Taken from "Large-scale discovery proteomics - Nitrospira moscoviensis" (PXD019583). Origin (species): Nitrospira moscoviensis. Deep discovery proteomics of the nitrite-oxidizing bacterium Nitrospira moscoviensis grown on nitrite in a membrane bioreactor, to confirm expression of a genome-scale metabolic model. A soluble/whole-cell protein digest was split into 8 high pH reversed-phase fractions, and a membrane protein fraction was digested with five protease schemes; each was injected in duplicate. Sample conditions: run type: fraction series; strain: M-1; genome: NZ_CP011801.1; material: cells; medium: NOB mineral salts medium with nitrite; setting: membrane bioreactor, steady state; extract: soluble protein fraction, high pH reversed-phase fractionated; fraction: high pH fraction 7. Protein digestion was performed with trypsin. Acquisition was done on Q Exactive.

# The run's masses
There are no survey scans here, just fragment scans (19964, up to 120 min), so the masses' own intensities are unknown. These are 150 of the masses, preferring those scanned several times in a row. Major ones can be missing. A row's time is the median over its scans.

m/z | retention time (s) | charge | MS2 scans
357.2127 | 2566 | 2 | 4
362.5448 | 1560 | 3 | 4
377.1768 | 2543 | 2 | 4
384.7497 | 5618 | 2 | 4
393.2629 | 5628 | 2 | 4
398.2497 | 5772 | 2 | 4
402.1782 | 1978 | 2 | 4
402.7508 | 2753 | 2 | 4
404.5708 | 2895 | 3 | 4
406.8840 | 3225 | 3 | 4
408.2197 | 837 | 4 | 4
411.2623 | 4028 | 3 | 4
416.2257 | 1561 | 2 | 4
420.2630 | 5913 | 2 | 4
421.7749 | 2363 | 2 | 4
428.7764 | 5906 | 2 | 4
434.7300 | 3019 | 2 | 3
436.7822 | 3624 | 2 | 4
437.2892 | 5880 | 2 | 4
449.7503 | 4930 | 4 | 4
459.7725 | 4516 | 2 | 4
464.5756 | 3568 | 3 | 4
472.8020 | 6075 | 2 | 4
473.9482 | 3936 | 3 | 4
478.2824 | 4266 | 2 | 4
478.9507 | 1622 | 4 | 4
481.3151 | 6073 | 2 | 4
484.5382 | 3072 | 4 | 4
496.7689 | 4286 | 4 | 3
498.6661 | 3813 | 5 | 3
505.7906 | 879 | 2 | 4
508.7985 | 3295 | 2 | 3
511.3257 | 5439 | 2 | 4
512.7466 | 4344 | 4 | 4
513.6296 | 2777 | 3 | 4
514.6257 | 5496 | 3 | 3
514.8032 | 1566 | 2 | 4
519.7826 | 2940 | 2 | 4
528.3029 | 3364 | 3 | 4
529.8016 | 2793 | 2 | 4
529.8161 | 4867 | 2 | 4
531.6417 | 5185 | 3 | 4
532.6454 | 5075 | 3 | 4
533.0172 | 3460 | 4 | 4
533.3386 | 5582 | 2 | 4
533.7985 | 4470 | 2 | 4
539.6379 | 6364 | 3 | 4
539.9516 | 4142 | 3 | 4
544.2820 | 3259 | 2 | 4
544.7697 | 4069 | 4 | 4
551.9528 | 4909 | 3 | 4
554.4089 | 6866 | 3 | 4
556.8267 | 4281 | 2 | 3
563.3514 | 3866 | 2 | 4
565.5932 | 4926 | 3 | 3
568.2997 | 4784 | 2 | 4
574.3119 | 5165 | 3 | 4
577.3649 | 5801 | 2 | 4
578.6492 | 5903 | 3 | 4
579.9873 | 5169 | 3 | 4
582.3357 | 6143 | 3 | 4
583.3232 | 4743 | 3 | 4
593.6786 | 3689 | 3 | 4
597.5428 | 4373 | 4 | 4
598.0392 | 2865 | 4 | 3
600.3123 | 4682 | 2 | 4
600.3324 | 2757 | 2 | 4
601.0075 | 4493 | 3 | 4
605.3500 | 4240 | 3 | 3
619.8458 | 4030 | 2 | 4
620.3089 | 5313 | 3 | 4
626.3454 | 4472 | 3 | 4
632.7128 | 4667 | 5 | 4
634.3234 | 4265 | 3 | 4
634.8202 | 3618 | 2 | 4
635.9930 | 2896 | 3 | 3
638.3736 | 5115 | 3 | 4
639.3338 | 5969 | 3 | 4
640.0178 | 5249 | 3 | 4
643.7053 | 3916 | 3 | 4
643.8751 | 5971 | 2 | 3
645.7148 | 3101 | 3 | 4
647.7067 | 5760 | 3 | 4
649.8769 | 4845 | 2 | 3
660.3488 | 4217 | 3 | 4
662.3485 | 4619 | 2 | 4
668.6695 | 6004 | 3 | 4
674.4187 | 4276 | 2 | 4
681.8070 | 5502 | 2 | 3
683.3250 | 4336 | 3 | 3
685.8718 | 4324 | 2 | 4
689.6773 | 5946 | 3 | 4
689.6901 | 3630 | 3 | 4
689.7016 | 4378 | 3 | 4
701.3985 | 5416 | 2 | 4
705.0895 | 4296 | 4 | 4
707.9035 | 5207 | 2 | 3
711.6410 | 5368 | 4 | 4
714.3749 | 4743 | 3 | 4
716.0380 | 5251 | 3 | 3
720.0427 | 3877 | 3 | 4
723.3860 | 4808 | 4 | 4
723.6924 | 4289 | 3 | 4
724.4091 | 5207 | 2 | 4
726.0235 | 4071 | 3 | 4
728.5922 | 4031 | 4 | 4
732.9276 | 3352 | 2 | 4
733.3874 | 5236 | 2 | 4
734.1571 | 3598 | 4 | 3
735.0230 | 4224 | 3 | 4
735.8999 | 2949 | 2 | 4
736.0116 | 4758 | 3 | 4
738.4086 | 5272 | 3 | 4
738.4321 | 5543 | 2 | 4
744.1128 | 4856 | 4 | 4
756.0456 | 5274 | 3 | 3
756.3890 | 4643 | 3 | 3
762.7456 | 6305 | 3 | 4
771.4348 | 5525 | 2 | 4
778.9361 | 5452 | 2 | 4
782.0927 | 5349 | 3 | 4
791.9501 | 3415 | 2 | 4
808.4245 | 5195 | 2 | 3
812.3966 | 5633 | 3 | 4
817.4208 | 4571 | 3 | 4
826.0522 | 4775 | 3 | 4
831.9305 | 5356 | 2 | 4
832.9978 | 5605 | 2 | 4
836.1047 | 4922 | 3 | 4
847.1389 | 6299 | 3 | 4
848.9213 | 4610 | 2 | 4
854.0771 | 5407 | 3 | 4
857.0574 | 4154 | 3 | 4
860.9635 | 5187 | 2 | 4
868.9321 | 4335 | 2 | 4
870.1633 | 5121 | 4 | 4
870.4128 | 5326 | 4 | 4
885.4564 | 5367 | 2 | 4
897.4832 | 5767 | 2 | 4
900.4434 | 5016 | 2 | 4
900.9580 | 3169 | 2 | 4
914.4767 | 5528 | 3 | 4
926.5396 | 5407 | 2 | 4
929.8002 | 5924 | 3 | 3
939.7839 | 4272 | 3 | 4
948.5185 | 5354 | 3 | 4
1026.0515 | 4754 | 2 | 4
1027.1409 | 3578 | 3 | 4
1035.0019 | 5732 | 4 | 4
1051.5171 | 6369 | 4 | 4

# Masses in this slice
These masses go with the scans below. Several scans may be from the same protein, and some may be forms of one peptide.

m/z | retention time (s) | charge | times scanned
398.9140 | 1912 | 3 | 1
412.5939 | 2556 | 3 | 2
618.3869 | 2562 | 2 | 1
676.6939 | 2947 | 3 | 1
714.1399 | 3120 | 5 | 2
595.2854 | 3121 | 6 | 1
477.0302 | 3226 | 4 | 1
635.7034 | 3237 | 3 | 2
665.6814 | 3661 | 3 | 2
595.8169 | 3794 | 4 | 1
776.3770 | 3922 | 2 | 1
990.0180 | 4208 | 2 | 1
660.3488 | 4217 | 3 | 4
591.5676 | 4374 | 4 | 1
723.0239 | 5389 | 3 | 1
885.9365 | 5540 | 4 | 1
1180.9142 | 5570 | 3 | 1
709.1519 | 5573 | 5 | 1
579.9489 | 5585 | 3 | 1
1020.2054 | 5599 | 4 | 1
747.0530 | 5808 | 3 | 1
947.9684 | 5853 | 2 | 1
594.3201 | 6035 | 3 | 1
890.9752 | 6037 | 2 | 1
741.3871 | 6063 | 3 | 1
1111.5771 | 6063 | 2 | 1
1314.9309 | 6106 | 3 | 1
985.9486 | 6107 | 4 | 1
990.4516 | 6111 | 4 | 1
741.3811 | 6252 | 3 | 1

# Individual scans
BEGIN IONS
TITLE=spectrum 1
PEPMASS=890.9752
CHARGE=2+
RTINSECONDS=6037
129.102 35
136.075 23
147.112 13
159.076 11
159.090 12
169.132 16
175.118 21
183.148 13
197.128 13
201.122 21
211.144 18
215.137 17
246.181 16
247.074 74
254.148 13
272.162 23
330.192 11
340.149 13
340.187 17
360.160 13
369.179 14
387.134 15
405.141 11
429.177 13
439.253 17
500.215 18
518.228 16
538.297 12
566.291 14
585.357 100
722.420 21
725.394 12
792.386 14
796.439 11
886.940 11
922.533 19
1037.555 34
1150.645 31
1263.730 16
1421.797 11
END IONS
Peptide call: MDISALIDSLHPLEVK
Match confidence: 99%
Annotation: {"y5": 585.36, "b2": 247.07, "y1-H2O": 129.10, "y9": 1037.56, "y10": 1150.65, "int ISA": 272.16, "int IS": 201.12, "y6": 722.42, "y8": 922.53, "b5-H2O": 500.22, "int PL": 211.14, "int PLE": 340.19, "int PLEV": 439.25, "y2": 246.18, "b5": 518.23, "y11": 1263.73, "int PL-CO": 183.15, "int ISA-H2O": 254.15, "y1": 147.11, "b3": 360.16, "b4-H2O": 429.18, "y13": 1421.80, "int SA": 159.08}

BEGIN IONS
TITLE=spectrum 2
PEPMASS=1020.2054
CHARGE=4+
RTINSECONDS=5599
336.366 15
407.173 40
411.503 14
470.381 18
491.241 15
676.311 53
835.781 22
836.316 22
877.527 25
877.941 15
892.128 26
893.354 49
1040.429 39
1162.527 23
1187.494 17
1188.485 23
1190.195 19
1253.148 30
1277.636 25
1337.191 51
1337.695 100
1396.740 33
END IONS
Peptide call: FVC[+57.0215]LNC[+57.0215]ETYMNFEKVEKPGEGSLGVFFGC[+57.0215]PSC[+57.0215]NAK at M+2
Match confidence: 40%
Next best: FVC[+57.0215]LN[+0.9840]C[+57.0215]ETYMNFEKVEKPGEGSLGVFFGC[+57.0215]PSC[+57.0215]NAK at M+1 (10%); FVC[+57.0215]LNC[+57.0215]ETYMN[+0.9840]FEKVEKPGEGSLGVFFGC[+57.0215]PSC[+57.0215]NAK at M+1 (5%)
The 1 Da shift has two readings: isotope or deamidation.
Annotation (top candidate): {"y6": 676.31, "y8": 893.35, "b3": 407.17, "y9": 1040.43, "b9": 1187.49}

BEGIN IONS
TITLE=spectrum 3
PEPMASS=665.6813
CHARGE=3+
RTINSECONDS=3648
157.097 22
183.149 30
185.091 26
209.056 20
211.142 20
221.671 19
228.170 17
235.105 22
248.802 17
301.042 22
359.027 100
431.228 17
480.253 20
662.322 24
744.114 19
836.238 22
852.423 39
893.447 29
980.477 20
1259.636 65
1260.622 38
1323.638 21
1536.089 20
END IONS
Peptide call: LPSFVKPM[+15.9949]VQGSVEAYAR
Match confidence: 90%
Annotation: {"y12-CH4SO": 1259.64, "y8": 852.42, "a2": 183.15, "y12^2": 662.32, "y12": 1323.64, "b2": 211.14, "y9": 980.48, "y4": 480.25, "int PSFV": 431.23}

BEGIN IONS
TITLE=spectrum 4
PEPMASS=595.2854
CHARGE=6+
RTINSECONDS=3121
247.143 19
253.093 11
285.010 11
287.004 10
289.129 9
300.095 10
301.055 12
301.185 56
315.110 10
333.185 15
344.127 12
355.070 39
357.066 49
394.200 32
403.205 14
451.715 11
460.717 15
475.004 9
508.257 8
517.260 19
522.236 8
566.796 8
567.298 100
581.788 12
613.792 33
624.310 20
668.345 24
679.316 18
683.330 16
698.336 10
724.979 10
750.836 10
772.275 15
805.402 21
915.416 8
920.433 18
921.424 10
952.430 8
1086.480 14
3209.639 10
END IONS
Peptide call: FVQALQHEHLTC[+57.0215]AKPGC[+57.0215]GGPMDVIDHTPHSAR
Match confidence: 90%
Annotation: {"y5": 567.30, "y7-H2O^2": 394.20, "y6": 668.35, "y7": 805.40, "y11^2": 624.31, "y9^2": 517.26, "b2": 247.14, "y8": 920.43, "y8^2": 460.72, "y3": 333.19, "y7^2": 403.21, "int PMD": 344.13, "y8-H2O^2": 451.72, "int DH": 253.09, "int PGC[+57.0215]": 315.11, "b25^3": 921.42, "y9-H2O^2": 508.26, "y18^2": 952.43, "y10^2": 566.80}

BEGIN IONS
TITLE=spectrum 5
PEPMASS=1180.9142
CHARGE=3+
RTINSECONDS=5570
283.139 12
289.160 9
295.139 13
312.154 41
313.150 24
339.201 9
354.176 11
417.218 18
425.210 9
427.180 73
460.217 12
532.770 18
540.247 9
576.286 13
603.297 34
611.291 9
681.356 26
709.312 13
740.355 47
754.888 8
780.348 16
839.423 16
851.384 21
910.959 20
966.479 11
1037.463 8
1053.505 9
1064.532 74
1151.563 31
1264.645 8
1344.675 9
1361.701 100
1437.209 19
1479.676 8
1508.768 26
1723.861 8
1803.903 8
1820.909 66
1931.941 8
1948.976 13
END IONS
Peptide call: GALPVDDPNAAAWSQVQPSQFPLSPQVHWQNR
Match confidence: 90%
Annotation: {"y11": 1361.70, "y8": 1064.53, "int PVDD": 427.18, "y15": 1820.91, "y5": 740.36, "int PVD": 312.15, "y4": 603.30, "y9": 1151.56, "y11^2": 681.36, "y12": 1508.77, "int QPS": 313.15, "y15^2": 910.96, "y25^2": 1437.21, "y8^2": 532.77, "y3": 417.22, "y6": 839.42, "y16": 1948.98, "int QPS-H2O": 295.14, "y9^2": 576.29, "int PNA": 283.14, "int PSQF": 460.22, "int PNAA": 354.18, "y16-NH3^2": 966.48, "y2": 289.16, "int PNAAAW": 611.29, "int PNAAA": 425.21, "b4": 339.20, "y11-NH3": 1344.68, "y12^2": 754.89, "y10": 1264.65, "y16-NH3": 1931.94, "y14": 1723.86}

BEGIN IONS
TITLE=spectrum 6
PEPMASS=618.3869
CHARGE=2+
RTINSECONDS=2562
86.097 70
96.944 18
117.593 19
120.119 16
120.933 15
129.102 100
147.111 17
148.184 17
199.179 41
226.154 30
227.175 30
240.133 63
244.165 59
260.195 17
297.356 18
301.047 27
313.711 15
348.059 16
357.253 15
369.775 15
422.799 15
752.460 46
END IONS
Peptide call: LLEKPGAGLLPK
Match confidence: 90%
Annotation: {"y1-H2O": 129.10, "imm. L/I": 86.10, "y2": 244.17, "y8": 752.46, "a2": 199.18, "b2": 227.18, "y2-H2O": 226.15, "y1": 147.11, "y3": 357.25}

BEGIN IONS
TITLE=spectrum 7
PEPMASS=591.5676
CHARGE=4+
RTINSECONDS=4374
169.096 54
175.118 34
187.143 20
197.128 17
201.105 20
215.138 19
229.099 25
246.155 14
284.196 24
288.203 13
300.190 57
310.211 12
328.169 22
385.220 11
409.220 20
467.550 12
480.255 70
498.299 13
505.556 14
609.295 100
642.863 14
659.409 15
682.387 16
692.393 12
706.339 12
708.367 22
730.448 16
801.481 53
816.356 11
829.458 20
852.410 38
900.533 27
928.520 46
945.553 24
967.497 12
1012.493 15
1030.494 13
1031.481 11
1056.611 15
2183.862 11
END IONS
Peptide call: LDRLPSFVKPMVQGSVEAYAR
Match confidence: 99%
Annotation: {"y5": 609.30, "y4": 480.26, "b8": 928.52, "y8": 852.41, "y1": 175.12, "a8": 900.53, "int PM": 229.10, "int PMV": 328.17, "y6": 708.37, "y3": 409.22, "b7": 829.46, "int PM-CO": 201.11, "b6": 682.39, "b9": 1056.61, "b11^2": 642.86, "y2": 246.16, "b4": 498.30, "b12^2": 692.39, "b3": 385.22}

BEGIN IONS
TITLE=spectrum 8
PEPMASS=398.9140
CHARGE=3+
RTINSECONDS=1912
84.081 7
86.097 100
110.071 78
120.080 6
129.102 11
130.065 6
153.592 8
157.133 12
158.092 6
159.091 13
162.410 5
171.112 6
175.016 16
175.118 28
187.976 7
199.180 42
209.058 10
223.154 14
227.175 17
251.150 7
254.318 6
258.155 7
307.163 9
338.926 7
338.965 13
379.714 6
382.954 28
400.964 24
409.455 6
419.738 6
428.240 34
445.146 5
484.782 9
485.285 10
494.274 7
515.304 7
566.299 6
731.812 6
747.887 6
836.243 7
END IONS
Peptide call: IILPTAAPSRR
Match confidence: 99%
Annotation: {"imm. L/I": 86.10, "a2": 199.18, "y8^2": 428.24, "y1": 175.12, "b2": 227.18, "y9^2 13C": 485.29, "y9^2": 484.78, "y4": 515.30, "y4^2": 258.16, "y7^2": 379.71, "y1-NH3": 158.09}

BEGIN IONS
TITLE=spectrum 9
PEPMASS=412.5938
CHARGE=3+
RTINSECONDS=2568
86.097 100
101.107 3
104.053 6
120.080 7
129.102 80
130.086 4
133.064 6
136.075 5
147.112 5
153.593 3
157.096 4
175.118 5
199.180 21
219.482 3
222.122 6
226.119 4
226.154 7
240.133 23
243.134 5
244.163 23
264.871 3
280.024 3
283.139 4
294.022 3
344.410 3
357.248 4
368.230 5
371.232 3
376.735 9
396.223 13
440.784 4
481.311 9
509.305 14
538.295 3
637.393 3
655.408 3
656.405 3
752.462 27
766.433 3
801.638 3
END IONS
Same neutral mass as scan 6, at another charge and at about the same time. Recurring here: that scan's y1, y2, y3 and y8.
Peptide call: LLEKPGAGLLPK
Match confidence: 98%
Annotation: {"imm. L/I": 86.10, "y1-H2O": 129.10, "y8": 752.46, "y2": 244.16, "a2": 199.18, "int PGAGLL": 509.31, "int PGAGL": 396.22, "y8^2": 376.74, "y2-H2O": 226.15, "y1": 147.11, "int LE": 243.13, "int PGAG": 283.14, "y9^2": 440.78, "y1-NH3": 130.09, "int PGA": 226.12, "y3": 357.25, "b8": 766.43, "y7": 655.41, "imm. K": 101.11}

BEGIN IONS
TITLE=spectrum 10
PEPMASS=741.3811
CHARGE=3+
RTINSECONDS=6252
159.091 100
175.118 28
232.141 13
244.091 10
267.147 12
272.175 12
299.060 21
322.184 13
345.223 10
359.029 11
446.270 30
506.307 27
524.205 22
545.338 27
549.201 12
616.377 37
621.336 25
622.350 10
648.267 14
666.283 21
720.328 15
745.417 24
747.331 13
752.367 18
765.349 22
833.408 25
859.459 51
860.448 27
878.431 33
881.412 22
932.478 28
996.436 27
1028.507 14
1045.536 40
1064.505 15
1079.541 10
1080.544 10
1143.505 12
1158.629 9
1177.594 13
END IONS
Peptide call: EQGHDVVLWLWNEAVTLGR
Match confidence: 99%
Annotation: {"imm. W": 159.09, "y8": 859.46, "y9": 1045.54, "y6": 616.38, "b8": 878.43, "y4": 446.27, "y1": 175.12, "y5": 545.34, "y7": 745.42, "b7": 765.35, "b6": 666.28, "b9": 1064.51, "y9-NH3": 1028.51, "b6-H2O": 648.27, "b7-H2O": 747.33, "y2": 232.14, "b10": 1177.59, "b5-H2O": 549.20, "y3": 345.22, "int NE": 244.09, "y10": 1158.63}

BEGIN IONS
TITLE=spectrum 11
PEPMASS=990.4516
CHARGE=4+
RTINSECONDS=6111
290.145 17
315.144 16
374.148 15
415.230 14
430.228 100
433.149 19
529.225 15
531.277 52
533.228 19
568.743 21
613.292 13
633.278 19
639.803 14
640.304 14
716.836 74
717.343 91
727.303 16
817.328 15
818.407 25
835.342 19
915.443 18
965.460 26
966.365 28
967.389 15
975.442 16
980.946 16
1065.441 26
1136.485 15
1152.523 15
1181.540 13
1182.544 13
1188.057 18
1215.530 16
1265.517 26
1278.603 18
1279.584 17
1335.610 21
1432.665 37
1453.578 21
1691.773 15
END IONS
Peptide call: TGGGC[+57.0215]PFSAMVAEM[+15.9949]GLATGGKPGN[+0.9840]GTTPGPSEFTWTPDAK at M+2
Match confidence: 85%
Annotation: {"y4": 430.23, "y6": 717.34, "y13^2": 716.84, "y5": 531.28, "y13": 1432.67, "b10": 966.37, "y8": 965.46, "b13": 1265.52, "b11": 1065.44, "y7": 818.41, "y12": 1335.61, "b9": 835.34, "b5": 433.15, "y11": 1278.60, "y24^2": 1188.06, "y19^2": 980.95, "y16": 1691.77, "int PGN[+0.9840]GTT": 529.23, "b12": 1136.49, "y23^2": 1152.52, "b9-H2O": 817.33, "y11^2 13C": 640.30, "y11^2": 639.80, "y10 13C": 1182.54, "y10": 1181.54}

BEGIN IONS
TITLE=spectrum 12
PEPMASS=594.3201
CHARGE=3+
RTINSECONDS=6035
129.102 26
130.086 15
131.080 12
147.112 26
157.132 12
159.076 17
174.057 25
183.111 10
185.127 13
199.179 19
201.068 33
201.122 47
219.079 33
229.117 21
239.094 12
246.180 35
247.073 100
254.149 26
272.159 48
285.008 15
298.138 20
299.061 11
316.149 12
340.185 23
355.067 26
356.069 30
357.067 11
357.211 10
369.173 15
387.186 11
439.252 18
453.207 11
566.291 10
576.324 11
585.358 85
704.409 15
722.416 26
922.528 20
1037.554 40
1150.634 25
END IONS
Same neutral mass as scan 1, at another charge and at about the same time. Recurring here: scan 1's b2, y1, y2, y5, y6, y8, y9 and y10.
Peptide call: MDISALIDSLHPLEVK
Match confidence: 99%
Annotation: {"b2": 247.07, "y5": 585.36, "int ISA": 272.16, "int IS": 201.12, "y9": 1037.55, "y2": 246.18, "a2": 219.08, "y1": 147.11, "int ISA-H2O": 254.15, "y1-H2O": 129.10, "y6": 722.42, "y10": 1150.63, "int PLE": 340.19, "int DI": 229.12, "int DIS-H2O": 298.14, "y8": 922.53, "int PLEV": 439.25, "int SA": 159.08, "y6-H2O": 704.41, "y1-NH3": 130.09, "int AL": 185.13, "int DIS": 316.15, "int AL-CO": 157.13, "int SA-CO": 131.08, "int DSLH": 453.21, "int DISA": 387.19, "y3-H2O": 357.21, "int IS-H2O": 183.11}

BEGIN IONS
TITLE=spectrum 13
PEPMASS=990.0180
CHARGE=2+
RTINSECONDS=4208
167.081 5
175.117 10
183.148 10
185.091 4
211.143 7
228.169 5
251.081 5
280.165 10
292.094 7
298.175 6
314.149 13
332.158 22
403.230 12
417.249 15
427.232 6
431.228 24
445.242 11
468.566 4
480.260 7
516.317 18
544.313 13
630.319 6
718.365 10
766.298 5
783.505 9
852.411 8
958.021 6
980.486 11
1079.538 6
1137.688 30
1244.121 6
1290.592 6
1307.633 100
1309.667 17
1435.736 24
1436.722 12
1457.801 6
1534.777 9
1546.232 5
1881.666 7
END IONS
Against scan 3, the neutral mass is about 16.00 Da lighter. Recurring here: scan 3's b2, y4, y8 and y9. Moved by the same mass: that scan's y12 to 1307.63.
Peptide call: LPSFVKPMVQGSVEAYAR
Match confidence: 99%
Annotation: {"y12": 1307.63, "int PSFV": 431.23, "y13": 1435.74, "int PSF": 332.16, "a5": 516.32, "a4": 417.25, "b5": 544.31, "int PSF-H2O": 314.15, "b4": 445.24, "y9": 980.49, "b3-H2O": 280.17, "a2": 183.15, "y13^2": 718.37, "y1": 175.12, "y14": 1534.78, "y8": 852.41, "b2": 211.14, "y4": 480.26, "b4-H2O": 427.23, "y12-NH3": 1290.59, "y10": 1079.54, "b3": 298.18, "int PS-H2O": 167.08, "int VK": 228.17, "int PS": 185.09}

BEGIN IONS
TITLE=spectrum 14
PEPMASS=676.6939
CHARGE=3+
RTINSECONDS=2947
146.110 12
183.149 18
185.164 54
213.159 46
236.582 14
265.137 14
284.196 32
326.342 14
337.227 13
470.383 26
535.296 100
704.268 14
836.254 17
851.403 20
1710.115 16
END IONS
Peptide call: VIAVEPATSPVLSGGDPGPHK
Match confidence: 60%
Annotation: {"y5": 535.30, "a2": 185.16, "b2": 213.16, "b3": 284.20, "y9": 851.40}

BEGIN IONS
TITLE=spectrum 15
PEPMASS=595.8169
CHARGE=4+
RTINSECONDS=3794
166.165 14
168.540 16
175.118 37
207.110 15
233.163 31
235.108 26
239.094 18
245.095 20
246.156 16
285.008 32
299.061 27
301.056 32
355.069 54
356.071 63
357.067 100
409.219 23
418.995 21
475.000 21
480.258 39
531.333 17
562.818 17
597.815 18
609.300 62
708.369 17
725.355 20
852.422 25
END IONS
Peptide call: LDRLPSFVKPM[+15.9949]VQGSVEAYAR at M+1
Match confidence: 90%
Annotation: {"y5": 609.30, "y4": 480.26, "y1": 175.12, "y8": 852.42, "y3": 409.22, "y6": 708.37, "y2": 246.16}

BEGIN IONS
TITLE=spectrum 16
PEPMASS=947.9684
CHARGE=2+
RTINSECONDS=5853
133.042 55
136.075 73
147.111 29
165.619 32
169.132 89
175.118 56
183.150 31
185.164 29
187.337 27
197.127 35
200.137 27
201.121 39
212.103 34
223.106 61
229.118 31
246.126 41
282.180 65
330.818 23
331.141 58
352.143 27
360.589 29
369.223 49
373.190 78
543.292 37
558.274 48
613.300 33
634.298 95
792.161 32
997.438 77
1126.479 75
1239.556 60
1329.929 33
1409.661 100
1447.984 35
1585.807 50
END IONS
Peptide call: IVC[+57.0215]IGLLEFTDQMEAR
Match confidence: 99%
Annotation: {"y12": 1409.66, "y5": 634.30, "b3": 373.19, "y8": 997.44, "y9": 1126.48, "y10": 1239.56, "int C[+57.0215]IG": 331.14, "y1": 175.12, "imm. C(cam)": 133.04, "b5": 543.29, "a2": 185.16}

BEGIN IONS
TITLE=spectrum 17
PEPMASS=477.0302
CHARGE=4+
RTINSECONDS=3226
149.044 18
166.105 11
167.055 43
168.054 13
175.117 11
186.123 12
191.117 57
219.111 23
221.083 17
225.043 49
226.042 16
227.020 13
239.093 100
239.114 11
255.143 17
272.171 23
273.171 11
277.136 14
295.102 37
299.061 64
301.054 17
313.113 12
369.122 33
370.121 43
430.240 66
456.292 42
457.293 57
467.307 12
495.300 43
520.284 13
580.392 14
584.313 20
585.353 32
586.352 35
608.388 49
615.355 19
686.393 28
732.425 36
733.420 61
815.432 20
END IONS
Peptide call: GRPIALLQQIEAGKPGTR
Match confidence: 90%
Annotation: {"y4": 430.24, "b6": 608.39, "b5": 495.30, "y14-H2O^2": 732.43, "y7": 686.39, "y8": 815.43, "y11-NH3^2": 584.31, "y6": 615.36, "a6": 580.39, "y10-NH3^2": 520.28, "a5": 467.31, "y1": 175.12}

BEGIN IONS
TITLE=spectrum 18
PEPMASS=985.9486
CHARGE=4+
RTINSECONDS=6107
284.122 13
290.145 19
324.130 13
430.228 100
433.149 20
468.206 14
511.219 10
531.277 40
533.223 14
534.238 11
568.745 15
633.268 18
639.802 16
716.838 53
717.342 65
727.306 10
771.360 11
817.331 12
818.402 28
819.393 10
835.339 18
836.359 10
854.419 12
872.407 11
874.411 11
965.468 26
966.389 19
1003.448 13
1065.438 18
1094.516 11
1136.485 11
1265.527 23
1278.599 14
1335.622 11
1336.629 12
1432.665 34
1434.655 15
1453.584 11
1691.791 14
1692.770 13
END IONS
Peptide call: TGGGC[+57.0215]PFSAMVAEMGLATGGKPGN[+0.9840]GTTPGPSEFTWTPDAK
Match confidence: 30%
Next best: TGGGC[+57.0215]PFSAMVAEMGLATGGKPGNGTTPGPSEFTWTPDAK at M+1 (5%)
The 1 Da shift has two readings: isotope or deamidation.
Annotation (top candidate): {"y4": 430.23, "y13^2 13C": 717.34, "y13^2": 716.84, "y5": 531.28, "y13": 1432.67, "y7": 818.40, "y8": 965.47, "b13": 1265.53, "b5": 433.15, "b10": 966.39, "b11": 1065.44, "b9": 835.34, "y11^2": 639.80, "y11": 1278.60, "int PGPSE": 468.21, "y16": 1691.79, "int PDA": 284.12, "y12 13C": 1336.63, "b9-H2O": 817.33, "y9": 1094.52, "y12": 1335.62, "b12": 1136.49, "b15": 1453.58, "int PFSAM": 534.24}

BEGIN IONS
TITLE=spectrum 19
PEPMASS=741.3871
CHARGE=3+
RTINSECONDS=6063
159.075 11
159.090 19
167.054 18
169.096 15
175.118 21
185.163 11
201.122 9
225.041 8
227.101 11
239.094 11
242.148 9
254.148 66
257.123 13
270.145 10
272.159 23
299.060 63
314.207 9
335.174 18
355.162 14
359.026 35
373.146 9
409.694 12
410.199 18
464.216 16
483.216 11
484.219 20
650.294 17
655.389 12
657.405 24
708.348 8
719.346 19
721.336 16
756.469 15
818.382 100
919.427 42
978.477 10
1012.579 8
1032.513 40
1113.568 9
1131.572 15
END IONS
Peptide call: ASLLSSYGAQLVLTPAWEGMK
Match confidence: 99%
Annotation: {"y7": 818.38, "b3-H2O": 254.15, "y8": 919.43, "y9": 1032.51, "b3": 272.16, "int PAWE": 484.22, "imm. W": 159.09, "y3": 335.17, "y5": 650.29, "y4": 464.22, "y6": 721.34, "y10": 1131.57, "int PA": 169.10, "int GAQ": 257.12, "y7^2": 409.69, "b2": 159.08, "int TPA": 270.15, "b10": 978.48, "int SLL": 314.21, "int QL": 242.15, "int SL": 201.12, "int WEG": 373.15, "y10-H2O": 1113.57}

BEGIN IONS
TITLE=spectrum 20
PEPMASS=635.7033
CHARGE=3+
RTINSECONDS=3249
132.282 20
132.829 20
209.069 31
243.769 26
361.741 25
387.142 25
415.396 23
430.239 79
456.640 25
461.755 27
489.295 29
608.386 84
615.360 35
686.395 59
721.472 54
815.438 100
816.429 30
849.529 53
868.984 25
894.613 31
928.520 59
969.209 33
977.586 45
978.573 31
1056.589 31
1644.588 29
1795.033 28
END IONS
Same neutral mass as scan 17, at another charge and at about the same time. Recurring here: that scan's b6, y4, y6, y7 and y8.
Peptide call: GRPIALLQQIEAGKPGTR
Match confidence: 90%
Annotation: {"y8": 815.44, "b6": 608.39, "y4": 430.24, "y9": 928.52, "y7": 686.40, "b7": 721.47, "b8": 849.53, "b9": 977.59, "y6": 615.36, "y10": 1056.59, "b9^2": 489.30}

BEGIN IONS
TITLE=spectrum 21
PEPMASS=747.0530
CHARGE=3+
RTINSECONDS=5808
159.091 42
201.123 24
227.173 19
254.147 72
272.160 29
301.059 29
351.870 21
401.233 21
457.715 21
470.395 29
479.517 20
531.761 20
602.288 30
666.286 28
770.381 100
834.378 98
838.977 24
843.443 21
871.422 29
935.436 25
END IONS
Peptide call: ASLLSSYGAQLVLTPAWEGM[+15.9949]K at M+1
Match confidence: 55%
Next best: ASLLSSYGAQLVLTPAW[+15.9949]EGMK at M+1 (5%)
Positional isomers that this scan does not fully resolve.
Annotation (top candidate): {"y7-CH4SO": 770.38, "y7": 834.38, "b3-H2O": 254.15, "imm. W": 159.09, "b3": 272.16, "y5": 666.29, "y8": 935.44, "int SL": 201.12}

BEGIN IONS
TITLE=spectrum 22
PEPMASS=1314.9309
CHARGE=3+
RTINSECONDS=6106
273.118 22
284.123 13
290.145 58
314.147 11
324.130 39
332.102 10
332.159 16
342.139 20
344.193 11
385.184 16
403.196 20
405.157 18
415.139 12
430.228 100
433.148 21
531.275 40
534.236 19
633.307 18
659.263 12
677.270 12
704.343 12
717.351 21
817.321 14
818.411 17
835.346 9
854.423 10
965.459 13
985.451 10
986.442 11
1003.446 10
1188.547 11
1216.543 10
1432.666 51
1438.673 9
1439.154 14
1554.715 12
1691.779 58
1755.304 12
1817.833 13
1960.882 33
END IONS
Peptide call: TGGGC[+57.0215]PFSAMVAEMGLATGGKPGN[+0.9840]GTTPGPSEFTWTPDAK at M+2
Match confidence: 90%
Annotation: {"y4": 430.23, "y16": 1691.78, "y13": 1432.67, "y5": 531.28, "y19": 1960.88, "b4": 273.12, "b5": 433.15, "y6": 717.35, "int PFSA": 403.20, "int PFSAM": 534.24, "int PFSAMV": 633.31, "int C[+57.0215]PF": 405.16, "y7": 818.41, "int WTP": 385.18, "int PFS": 332.16, "b9-H2O": 817.32, "y8": 965.46, "int PDA": 284.12, "b7-H2O": 659.26, "b7": 677.27, "b5-H2O": 415.14, "int TGGK": 344.19, "int PFS-H2O": 314.15, "int GGGC[+57.0215]": 332.10, "b9": 835.35, "y29^2": 1438.67}

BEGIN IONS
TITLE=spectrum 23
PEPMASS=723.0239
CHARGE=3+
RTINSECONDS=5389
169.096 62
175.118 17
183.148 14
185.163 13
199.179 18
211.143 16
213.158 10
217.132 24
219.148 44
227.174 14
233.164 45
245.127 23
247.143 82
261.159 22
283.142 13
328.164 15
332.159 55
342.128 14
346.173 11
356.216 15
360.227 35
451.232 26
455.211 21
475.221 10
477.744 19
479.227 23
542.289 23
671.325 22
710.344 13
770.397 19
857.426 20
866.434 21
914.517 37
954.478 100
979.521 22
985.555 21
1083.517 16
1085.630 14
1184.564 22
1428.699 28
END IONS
Peptide call: FLPAYFPFTEPSVEMHVR
Match confidence: 99%
Annotation: {"y8": 954.48, "int PAY": 332.16, "a2": 233.16, "y12": 1428.70, "y4": 542.29, "int PAYF": 479.23, "y10": 1184.56, "y5": 671.33, "b2": 261.16, "y7": 857.43, "y8^2": 477.74, "y6": 770.40, "y1": 175.12, "y9": 1083.52, "int PFT-H2O": 328.16, "int PFT": 346.17}

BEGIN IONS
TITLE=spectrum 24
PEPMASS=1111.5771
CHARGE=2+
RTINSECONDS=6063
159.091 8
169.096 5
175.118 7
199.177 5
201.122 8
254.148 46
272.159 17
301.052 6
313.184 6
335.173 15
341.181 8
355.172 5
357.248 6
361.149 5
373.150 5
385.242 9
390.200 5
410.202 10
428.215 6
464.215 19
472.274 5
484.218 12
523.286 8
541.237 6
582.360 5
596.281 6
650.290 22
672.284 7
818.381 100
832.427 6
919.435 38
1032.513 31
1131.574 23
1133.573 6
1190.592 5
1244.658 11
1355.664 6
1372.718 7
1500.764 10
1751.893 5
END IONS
The same neutral mass as scan 19, at another charge and at about the same time. Recurring here: that scan's b3, y3, y4, y5, y7, y8, y9 and y10.
Peptide call: ASLLSSYGAQLVLTPAWEGMK
Match confidence: 99%
Annotation: {"y7": 818.38, "b3-H2O": 254.15, "y8": 919.44, "y9": 1032.51, "y10": 1131.57, "y5": 650.29, "y4": 464.22, "b3": 272.16, "y3": 335.17, "int PAWE": 484.22, "y11": 1244.66, "y14": 1500.76, "b4": 385.24, "int SL": 201.12, "imm. W": 159.09, "y12": 1372.72, "a4": 357.25, "int PAWEG": 541.24, "y15^2": 832.43, "int AQL": 313.18, "int WEG": 373.15, "int PA": 169.10, "int PAW": 355.17, "b5": 472.27}

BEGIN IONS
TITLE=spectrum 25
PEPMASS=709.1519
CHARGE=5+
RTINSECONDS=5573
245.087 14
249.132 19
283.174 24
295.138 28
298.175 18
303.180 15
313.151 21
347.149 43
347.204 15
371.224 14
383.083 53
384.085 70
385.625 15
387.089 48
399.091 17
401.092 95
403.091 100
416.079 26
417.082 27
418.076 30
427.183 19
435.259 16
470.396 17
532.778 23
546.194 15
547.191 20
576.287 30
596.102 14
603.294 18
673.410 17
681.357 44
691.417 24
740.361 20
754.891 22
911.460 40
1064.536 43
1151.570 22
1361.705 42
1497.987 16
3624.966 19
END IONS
Peptide call: GALPVDDPNAAAWSQVQPSQFPLSPQVHWQNR at M+1
Match confidence: 30%
Next best: GALPVDDPNAAAWSQVQPSQ[+0.9840]FPLSPQVHWQNR (25%)
The 1 Da shift has two readings: isotope or deamidation.
Annotation (top candidate): {"y11^2": 681.36, "y8": 1064.54, "y11": 1361.71, "y9^2": 576.29, "int QPS-H2O": 295.14, "y8^2": 532.78, "y9": 1151.57, "y12^2": 754.89, "int QPS": 313.15, "y5": 740.36, "int PVDD": 427.18, "y4": 603.29, "int PLS": 298.18}

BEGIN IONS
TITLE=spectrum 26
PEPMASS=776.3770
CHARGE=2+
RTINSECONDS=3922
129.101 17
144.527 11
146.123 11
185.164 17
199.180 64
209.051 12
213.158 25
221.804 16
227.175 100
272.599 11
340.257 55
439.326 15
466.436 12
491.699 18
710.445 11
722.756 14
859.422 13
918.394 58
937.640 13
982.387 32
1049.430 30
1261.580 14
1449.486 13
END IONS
Peptide call: LILVMPESMSM[+15.9949]ER
Match confidence: 45%
Next best: LILVMPESM[+15.9949]SMER (45%)
Positional isomers that this scan does not fully resolve.
Annotation (top candidate): {"b2": 227.18, "a2": 199.18, "y8-CH4SO": 918.39, "b3": 340.26, "y8": 982.39, "y9-CH4SO": 1049.43, "int LV": 213.16, "y8^2": 491.70, "int LV-CO": 185.16, "b4": 439.33, "y11-CH4SO": 1261.58}

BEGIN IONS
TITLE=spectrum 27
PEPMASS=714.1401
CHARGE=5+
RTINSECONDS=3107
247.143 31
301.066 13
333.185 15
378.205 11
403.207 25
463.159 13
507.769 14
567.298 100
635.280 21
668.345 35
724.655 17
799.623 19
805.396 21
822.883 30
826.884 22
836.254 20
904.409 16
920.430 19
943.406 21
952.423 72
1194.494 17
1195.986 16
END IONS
Same neutral mass as scan 4, in a different charge state and at about the same time. Shared peaks include scan 4's b2, y3, y5, y6, y7, y7^2, y8 and y18^2.
Peptide call: FVQALQHEHLTC[+57.0215]AKPGC[+57.0215]GGPMDVIDHTPHSAR
Match confidence: 90%
Annotation: {"y5": 567.30, "y18^2": 952.42, "y6": 668.35, "b2": 247.14, "y7^2": 403.21, "y7": 805.40, "y18-H2O^2": 943.41, "y18^3": 635.28, "y8": 920.43, "y3": 333.19, "y10^3": 378.21}

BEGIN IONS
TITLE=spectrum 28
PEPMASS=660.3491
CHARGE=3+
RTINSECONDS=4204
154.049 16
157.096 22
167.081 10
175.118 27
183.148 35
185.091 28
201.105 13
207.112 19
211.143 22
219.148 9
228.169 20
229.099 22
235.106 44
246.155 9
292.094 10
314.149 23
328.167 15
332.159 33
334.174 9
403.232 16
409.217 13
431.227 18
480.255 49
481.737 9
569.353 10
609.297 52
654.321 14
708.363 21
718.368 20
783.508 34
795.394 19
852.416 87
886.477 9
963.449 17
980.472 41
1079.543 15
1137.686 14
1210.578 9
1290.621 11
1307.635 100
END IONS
The same neutral mass as scan 13, at another charge and at about the same time. Recurring here: scan 13's b2, y1, y4, y8, y9, y10, y12 and y13^2.
Peptide call: LPSFVKPMVQGSVEAYAR
Match confidence: 99%
Annotation: {"y12": 1307.64, "y8": 852.42, "y5": 609.30, "y4": 480.26, "int SF": 235.11, "y9": 980.47, "a2": 183.15, "int PSF": 332.16, "int PS": 185.09, "y1": 175.12, "int PSF-H2O": 314.15, "int PM": 229.10, "b2": 211.14, "int PS-CO": 157.10, "y6": 708.36, "y13^2": 718.37, "int VK": 228.17, "y7": 795.39, "int SF-CO": 207.11, "int PSFV": 431.23, "y9-NH3": 963.45, "y10": 1079.54, "int PMV": 328.17, "y12^2": 654.32, "y3": 409.22, "int PM-CO": 201.11, "int PS-H2O": 167.08, "int SFV": 334.17, "y9-H2O^2": 481.74, "y2": 246.16, "y11": 1210.58}

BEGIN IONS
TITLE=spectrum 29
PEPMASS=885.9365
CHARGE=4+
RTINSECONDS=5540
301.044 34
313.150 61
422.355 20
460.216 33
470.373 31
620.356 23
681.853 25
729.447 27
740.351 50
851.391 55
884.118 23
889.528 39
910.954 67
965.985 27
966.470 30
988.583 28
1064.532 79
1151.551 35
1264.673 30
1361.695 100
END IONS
Same neutral mass as scan 5, at another charge. Recurring here: that scan's y5, y8, y9, y11 and y15^2.
Peptide call: GALPVDDPNAAAWSQVQPSQFPLSPQVHWQNR
Match confidence: 60%
Annotation: {"y11": 1361.70, "y8": 1064.53, "y15^2": 910.95, "int QPS": 313.15, "y5": 740.35, "y9": 1151.55, "int PSQF": 460.22, "y16-NH3^2": 966.47, "y16-H2O^2": 965.99}

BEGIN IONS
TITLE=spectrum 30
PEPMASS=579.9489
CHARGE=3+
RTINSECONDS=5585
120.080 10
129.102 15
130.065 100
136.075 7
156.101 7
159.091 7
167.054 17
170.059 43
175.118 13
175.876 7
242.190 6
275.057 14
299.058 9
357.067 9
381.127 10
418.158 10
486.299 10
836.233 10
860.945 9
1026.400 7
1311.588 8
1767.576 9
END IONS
Peptide call: unassigned

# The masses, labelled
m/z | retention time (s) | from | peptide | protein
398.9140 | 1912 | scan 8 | IILPTAAPSRR | Antitoxin (A0A0K2GFD6)
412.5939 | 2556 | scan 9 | LLEKPGAGLLPK | Uncharacterized protein (A0A0K2GHH2)
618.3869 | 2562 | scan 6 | LLEKPGAGLLPK | Uncharacterized protein (A0A0K2GHH2)
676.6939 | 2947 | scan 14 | VIAVEPATSPVLSGGDPGPHK (uncertain) | cysK, if the peptide is right
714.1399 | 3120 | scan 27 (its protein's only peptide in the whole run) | FVQALQHEHLTC[+57.0215]AKPGC[+57.0215]GGPMDVIDHTPHSAR | Uncharacterized protein (A0A0K2GHZ4) (rests on one peptide)
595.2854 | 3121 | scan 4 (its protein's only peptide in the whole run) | FVQALQHEHLTC[+57.0215]AKPGC[+57.0215]GGPMDVIDHTPHSAR | Uncharacterized protein (A0A0K2GHZ4) (rests on one peptide)
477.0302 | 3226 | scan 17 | GRPIALLQQIEAGKPGTR | Antitoxin (A0A0K2GFD6)
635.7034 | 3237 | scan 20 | GRPIALLQQIEAGKPGTR | Antitoxin (A0A0K2GFD6)
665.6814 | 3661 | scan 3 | LPSFVKPM[+15.9949]VQGSVEAYAR | Light-independent protochlorophyllide reductase subunit B-like C-terminal domain-containing protein (A0A0K2G743)
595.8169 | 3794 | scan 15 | LDRLPSFVKPM[+15.9949]VQGSVEAYAR at M+1 | Light-independent protochlorophyllide reductase subunit B-like C-terminal domain-containing protein (A0A0K2G743)
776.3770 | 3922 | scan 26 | LILVMPESMSM[+15.9949]ER (site uncertain) | cysK
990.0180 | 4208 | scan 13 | LPSFVKPMVQGSVEAYAR | Light-independent protochlorophyllide reductase subunit B-like C-terminal domain-containing protein (A0A0K2G743)
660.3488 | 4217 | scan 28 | LPSFVKPMVQGSVEAYAR | Light-independent protochlorophyllide reductase subunit B-like C-terminal domain-containing protein (A0A0K2G743)
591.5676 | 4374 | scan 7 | LDRLPSFVKPMVQGSVEAYAR | Light-independent protochlorophyllide reductase subunit B-like C-terminal domain-containing protein (A0A0K2G743)
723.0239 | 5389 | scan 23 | FLPAYFPFTEPSVEMHVR | pheS
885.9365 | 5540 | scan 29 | GALPVDDPNAAAWSQVQPSQFPLSPQVHWQNR (uncertain) | Putative nitrite oxidoreductase, membrane subunit (A0A0K2G877), if the peptide is right
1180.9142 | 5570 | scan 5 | GALPVDDPNAAAWSQVQPSQFPLSPQVHWQNR | Putative nitrite oxidoreductase, membrane subunit (A0A0K2G877)
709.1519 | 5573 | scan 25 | GALPVDDPNAAAWSQVQPSQFPLSPQVHWQNR at M+1 (only a guess) | Putative nitrite oxidoreductase, membrane subunit (A0A0K2G877), if the peptide is right
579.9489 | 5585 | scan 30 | no label | -
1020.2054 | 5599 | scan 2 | FVC[+57.0215]LNC[+57.0215]ETYMNFEKVEKPGEGSLGVFFGC[+57.0215]PSC[+57.0215]NAK at M+2 (only a guess) | Light-independent protochlorophyllide reductase subunit B-like C-terminal domain-containing protein (A0A0K2G743), if the peptide is right
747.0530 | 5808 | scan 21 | ASLLSSYGAQLVLTPAWEGM[+15.9949]K at M+1 (uncertain) | cysK, if the peptide is right
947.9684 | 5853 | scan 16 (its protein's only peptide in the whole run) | IVC[+57.0215]IGLLEFTDQMEAR | Predicted 3'-5' exonuclease PolB-like domain-containing protein (A0A0K2GCQ3) (rests on one peptide)
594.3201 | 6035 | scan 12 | MDISALIDSLHPLEVK | pheS
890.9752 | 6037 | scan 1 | MDISALIDSLHPLEVK | pheS
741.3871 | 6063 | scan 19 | ASLLSSYGAQLVLTPAWEGMK | cysK
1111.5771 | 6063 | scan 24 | ASLLSSYGAQLVLTPAWEGMK | cysK
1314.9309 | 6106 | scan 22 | TGGGC[+57.0215]PFSAMVAEMGLATGGKPGN[+0.9840]GTTPGPSEFTWTPDAK at M+2 | Light-independent protochlorophyllide reductase subunit B-like C-terminal domain-containing protein (A0A0K2G743)
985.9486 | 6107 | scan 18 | TGGGC[+57.0215]PFSAMVAEMGLATGGKPGN[+0.9840]GTTPGPSEFTWTPDAK (only a guess) | Light-independent protochlorophyllide reductase subunit B-like C-terminal domain-containing protein (A0A0K2G743), if the peptide is right
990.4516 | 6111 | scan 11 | TGGGC[+57.0215]PFSAMVAEM[+15.9949]GLATGGKPGN[+0.9840]GTTPGPSEFTWTPDAK at M+2 | Light-independent protochlorophyllide reductase subunit B-like C-terminal domain-containing protein (A0A0K2G743)
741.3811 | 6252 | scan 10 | EQGHDVVLWLWNEAVTLGR | Uncharacterized protein (A0A0K2GI95)

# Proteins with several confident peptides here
- Scans 1, 12 and 23: 2 peptides of Phenylalanine--tRNA ligase alpha subunit (pheS, A0A0K2G826). These scans cover residues 1-16 and 437-454 of its 521 residues.
- Scans 3, 7, 11, 13, 15, 22 and 28: 3 peptides of Light-independent protochlorophyllide reductase subunit B-like C-terminal domain-containing protein (NITMOv2_0340, A0A0K2G743). These scans cover residues 112-151 and 154-174 of its 250 residues. Scans 2 and 18 may belong here too.
- Scans 8, 17 and 20: 2 peptides of Antitoxin (NITMOv2_3282, A0A0K2GFD6). These scans cover residues 32-49 and 62-72 of its 94 residues.
- Scans 19, 24 and 26: 2 peptides of cysteine synthase (cysK, A0A0K2GDY0). These scans cover residues 92-125 of its 309 residues. Scans 14 and 21 may belong here too.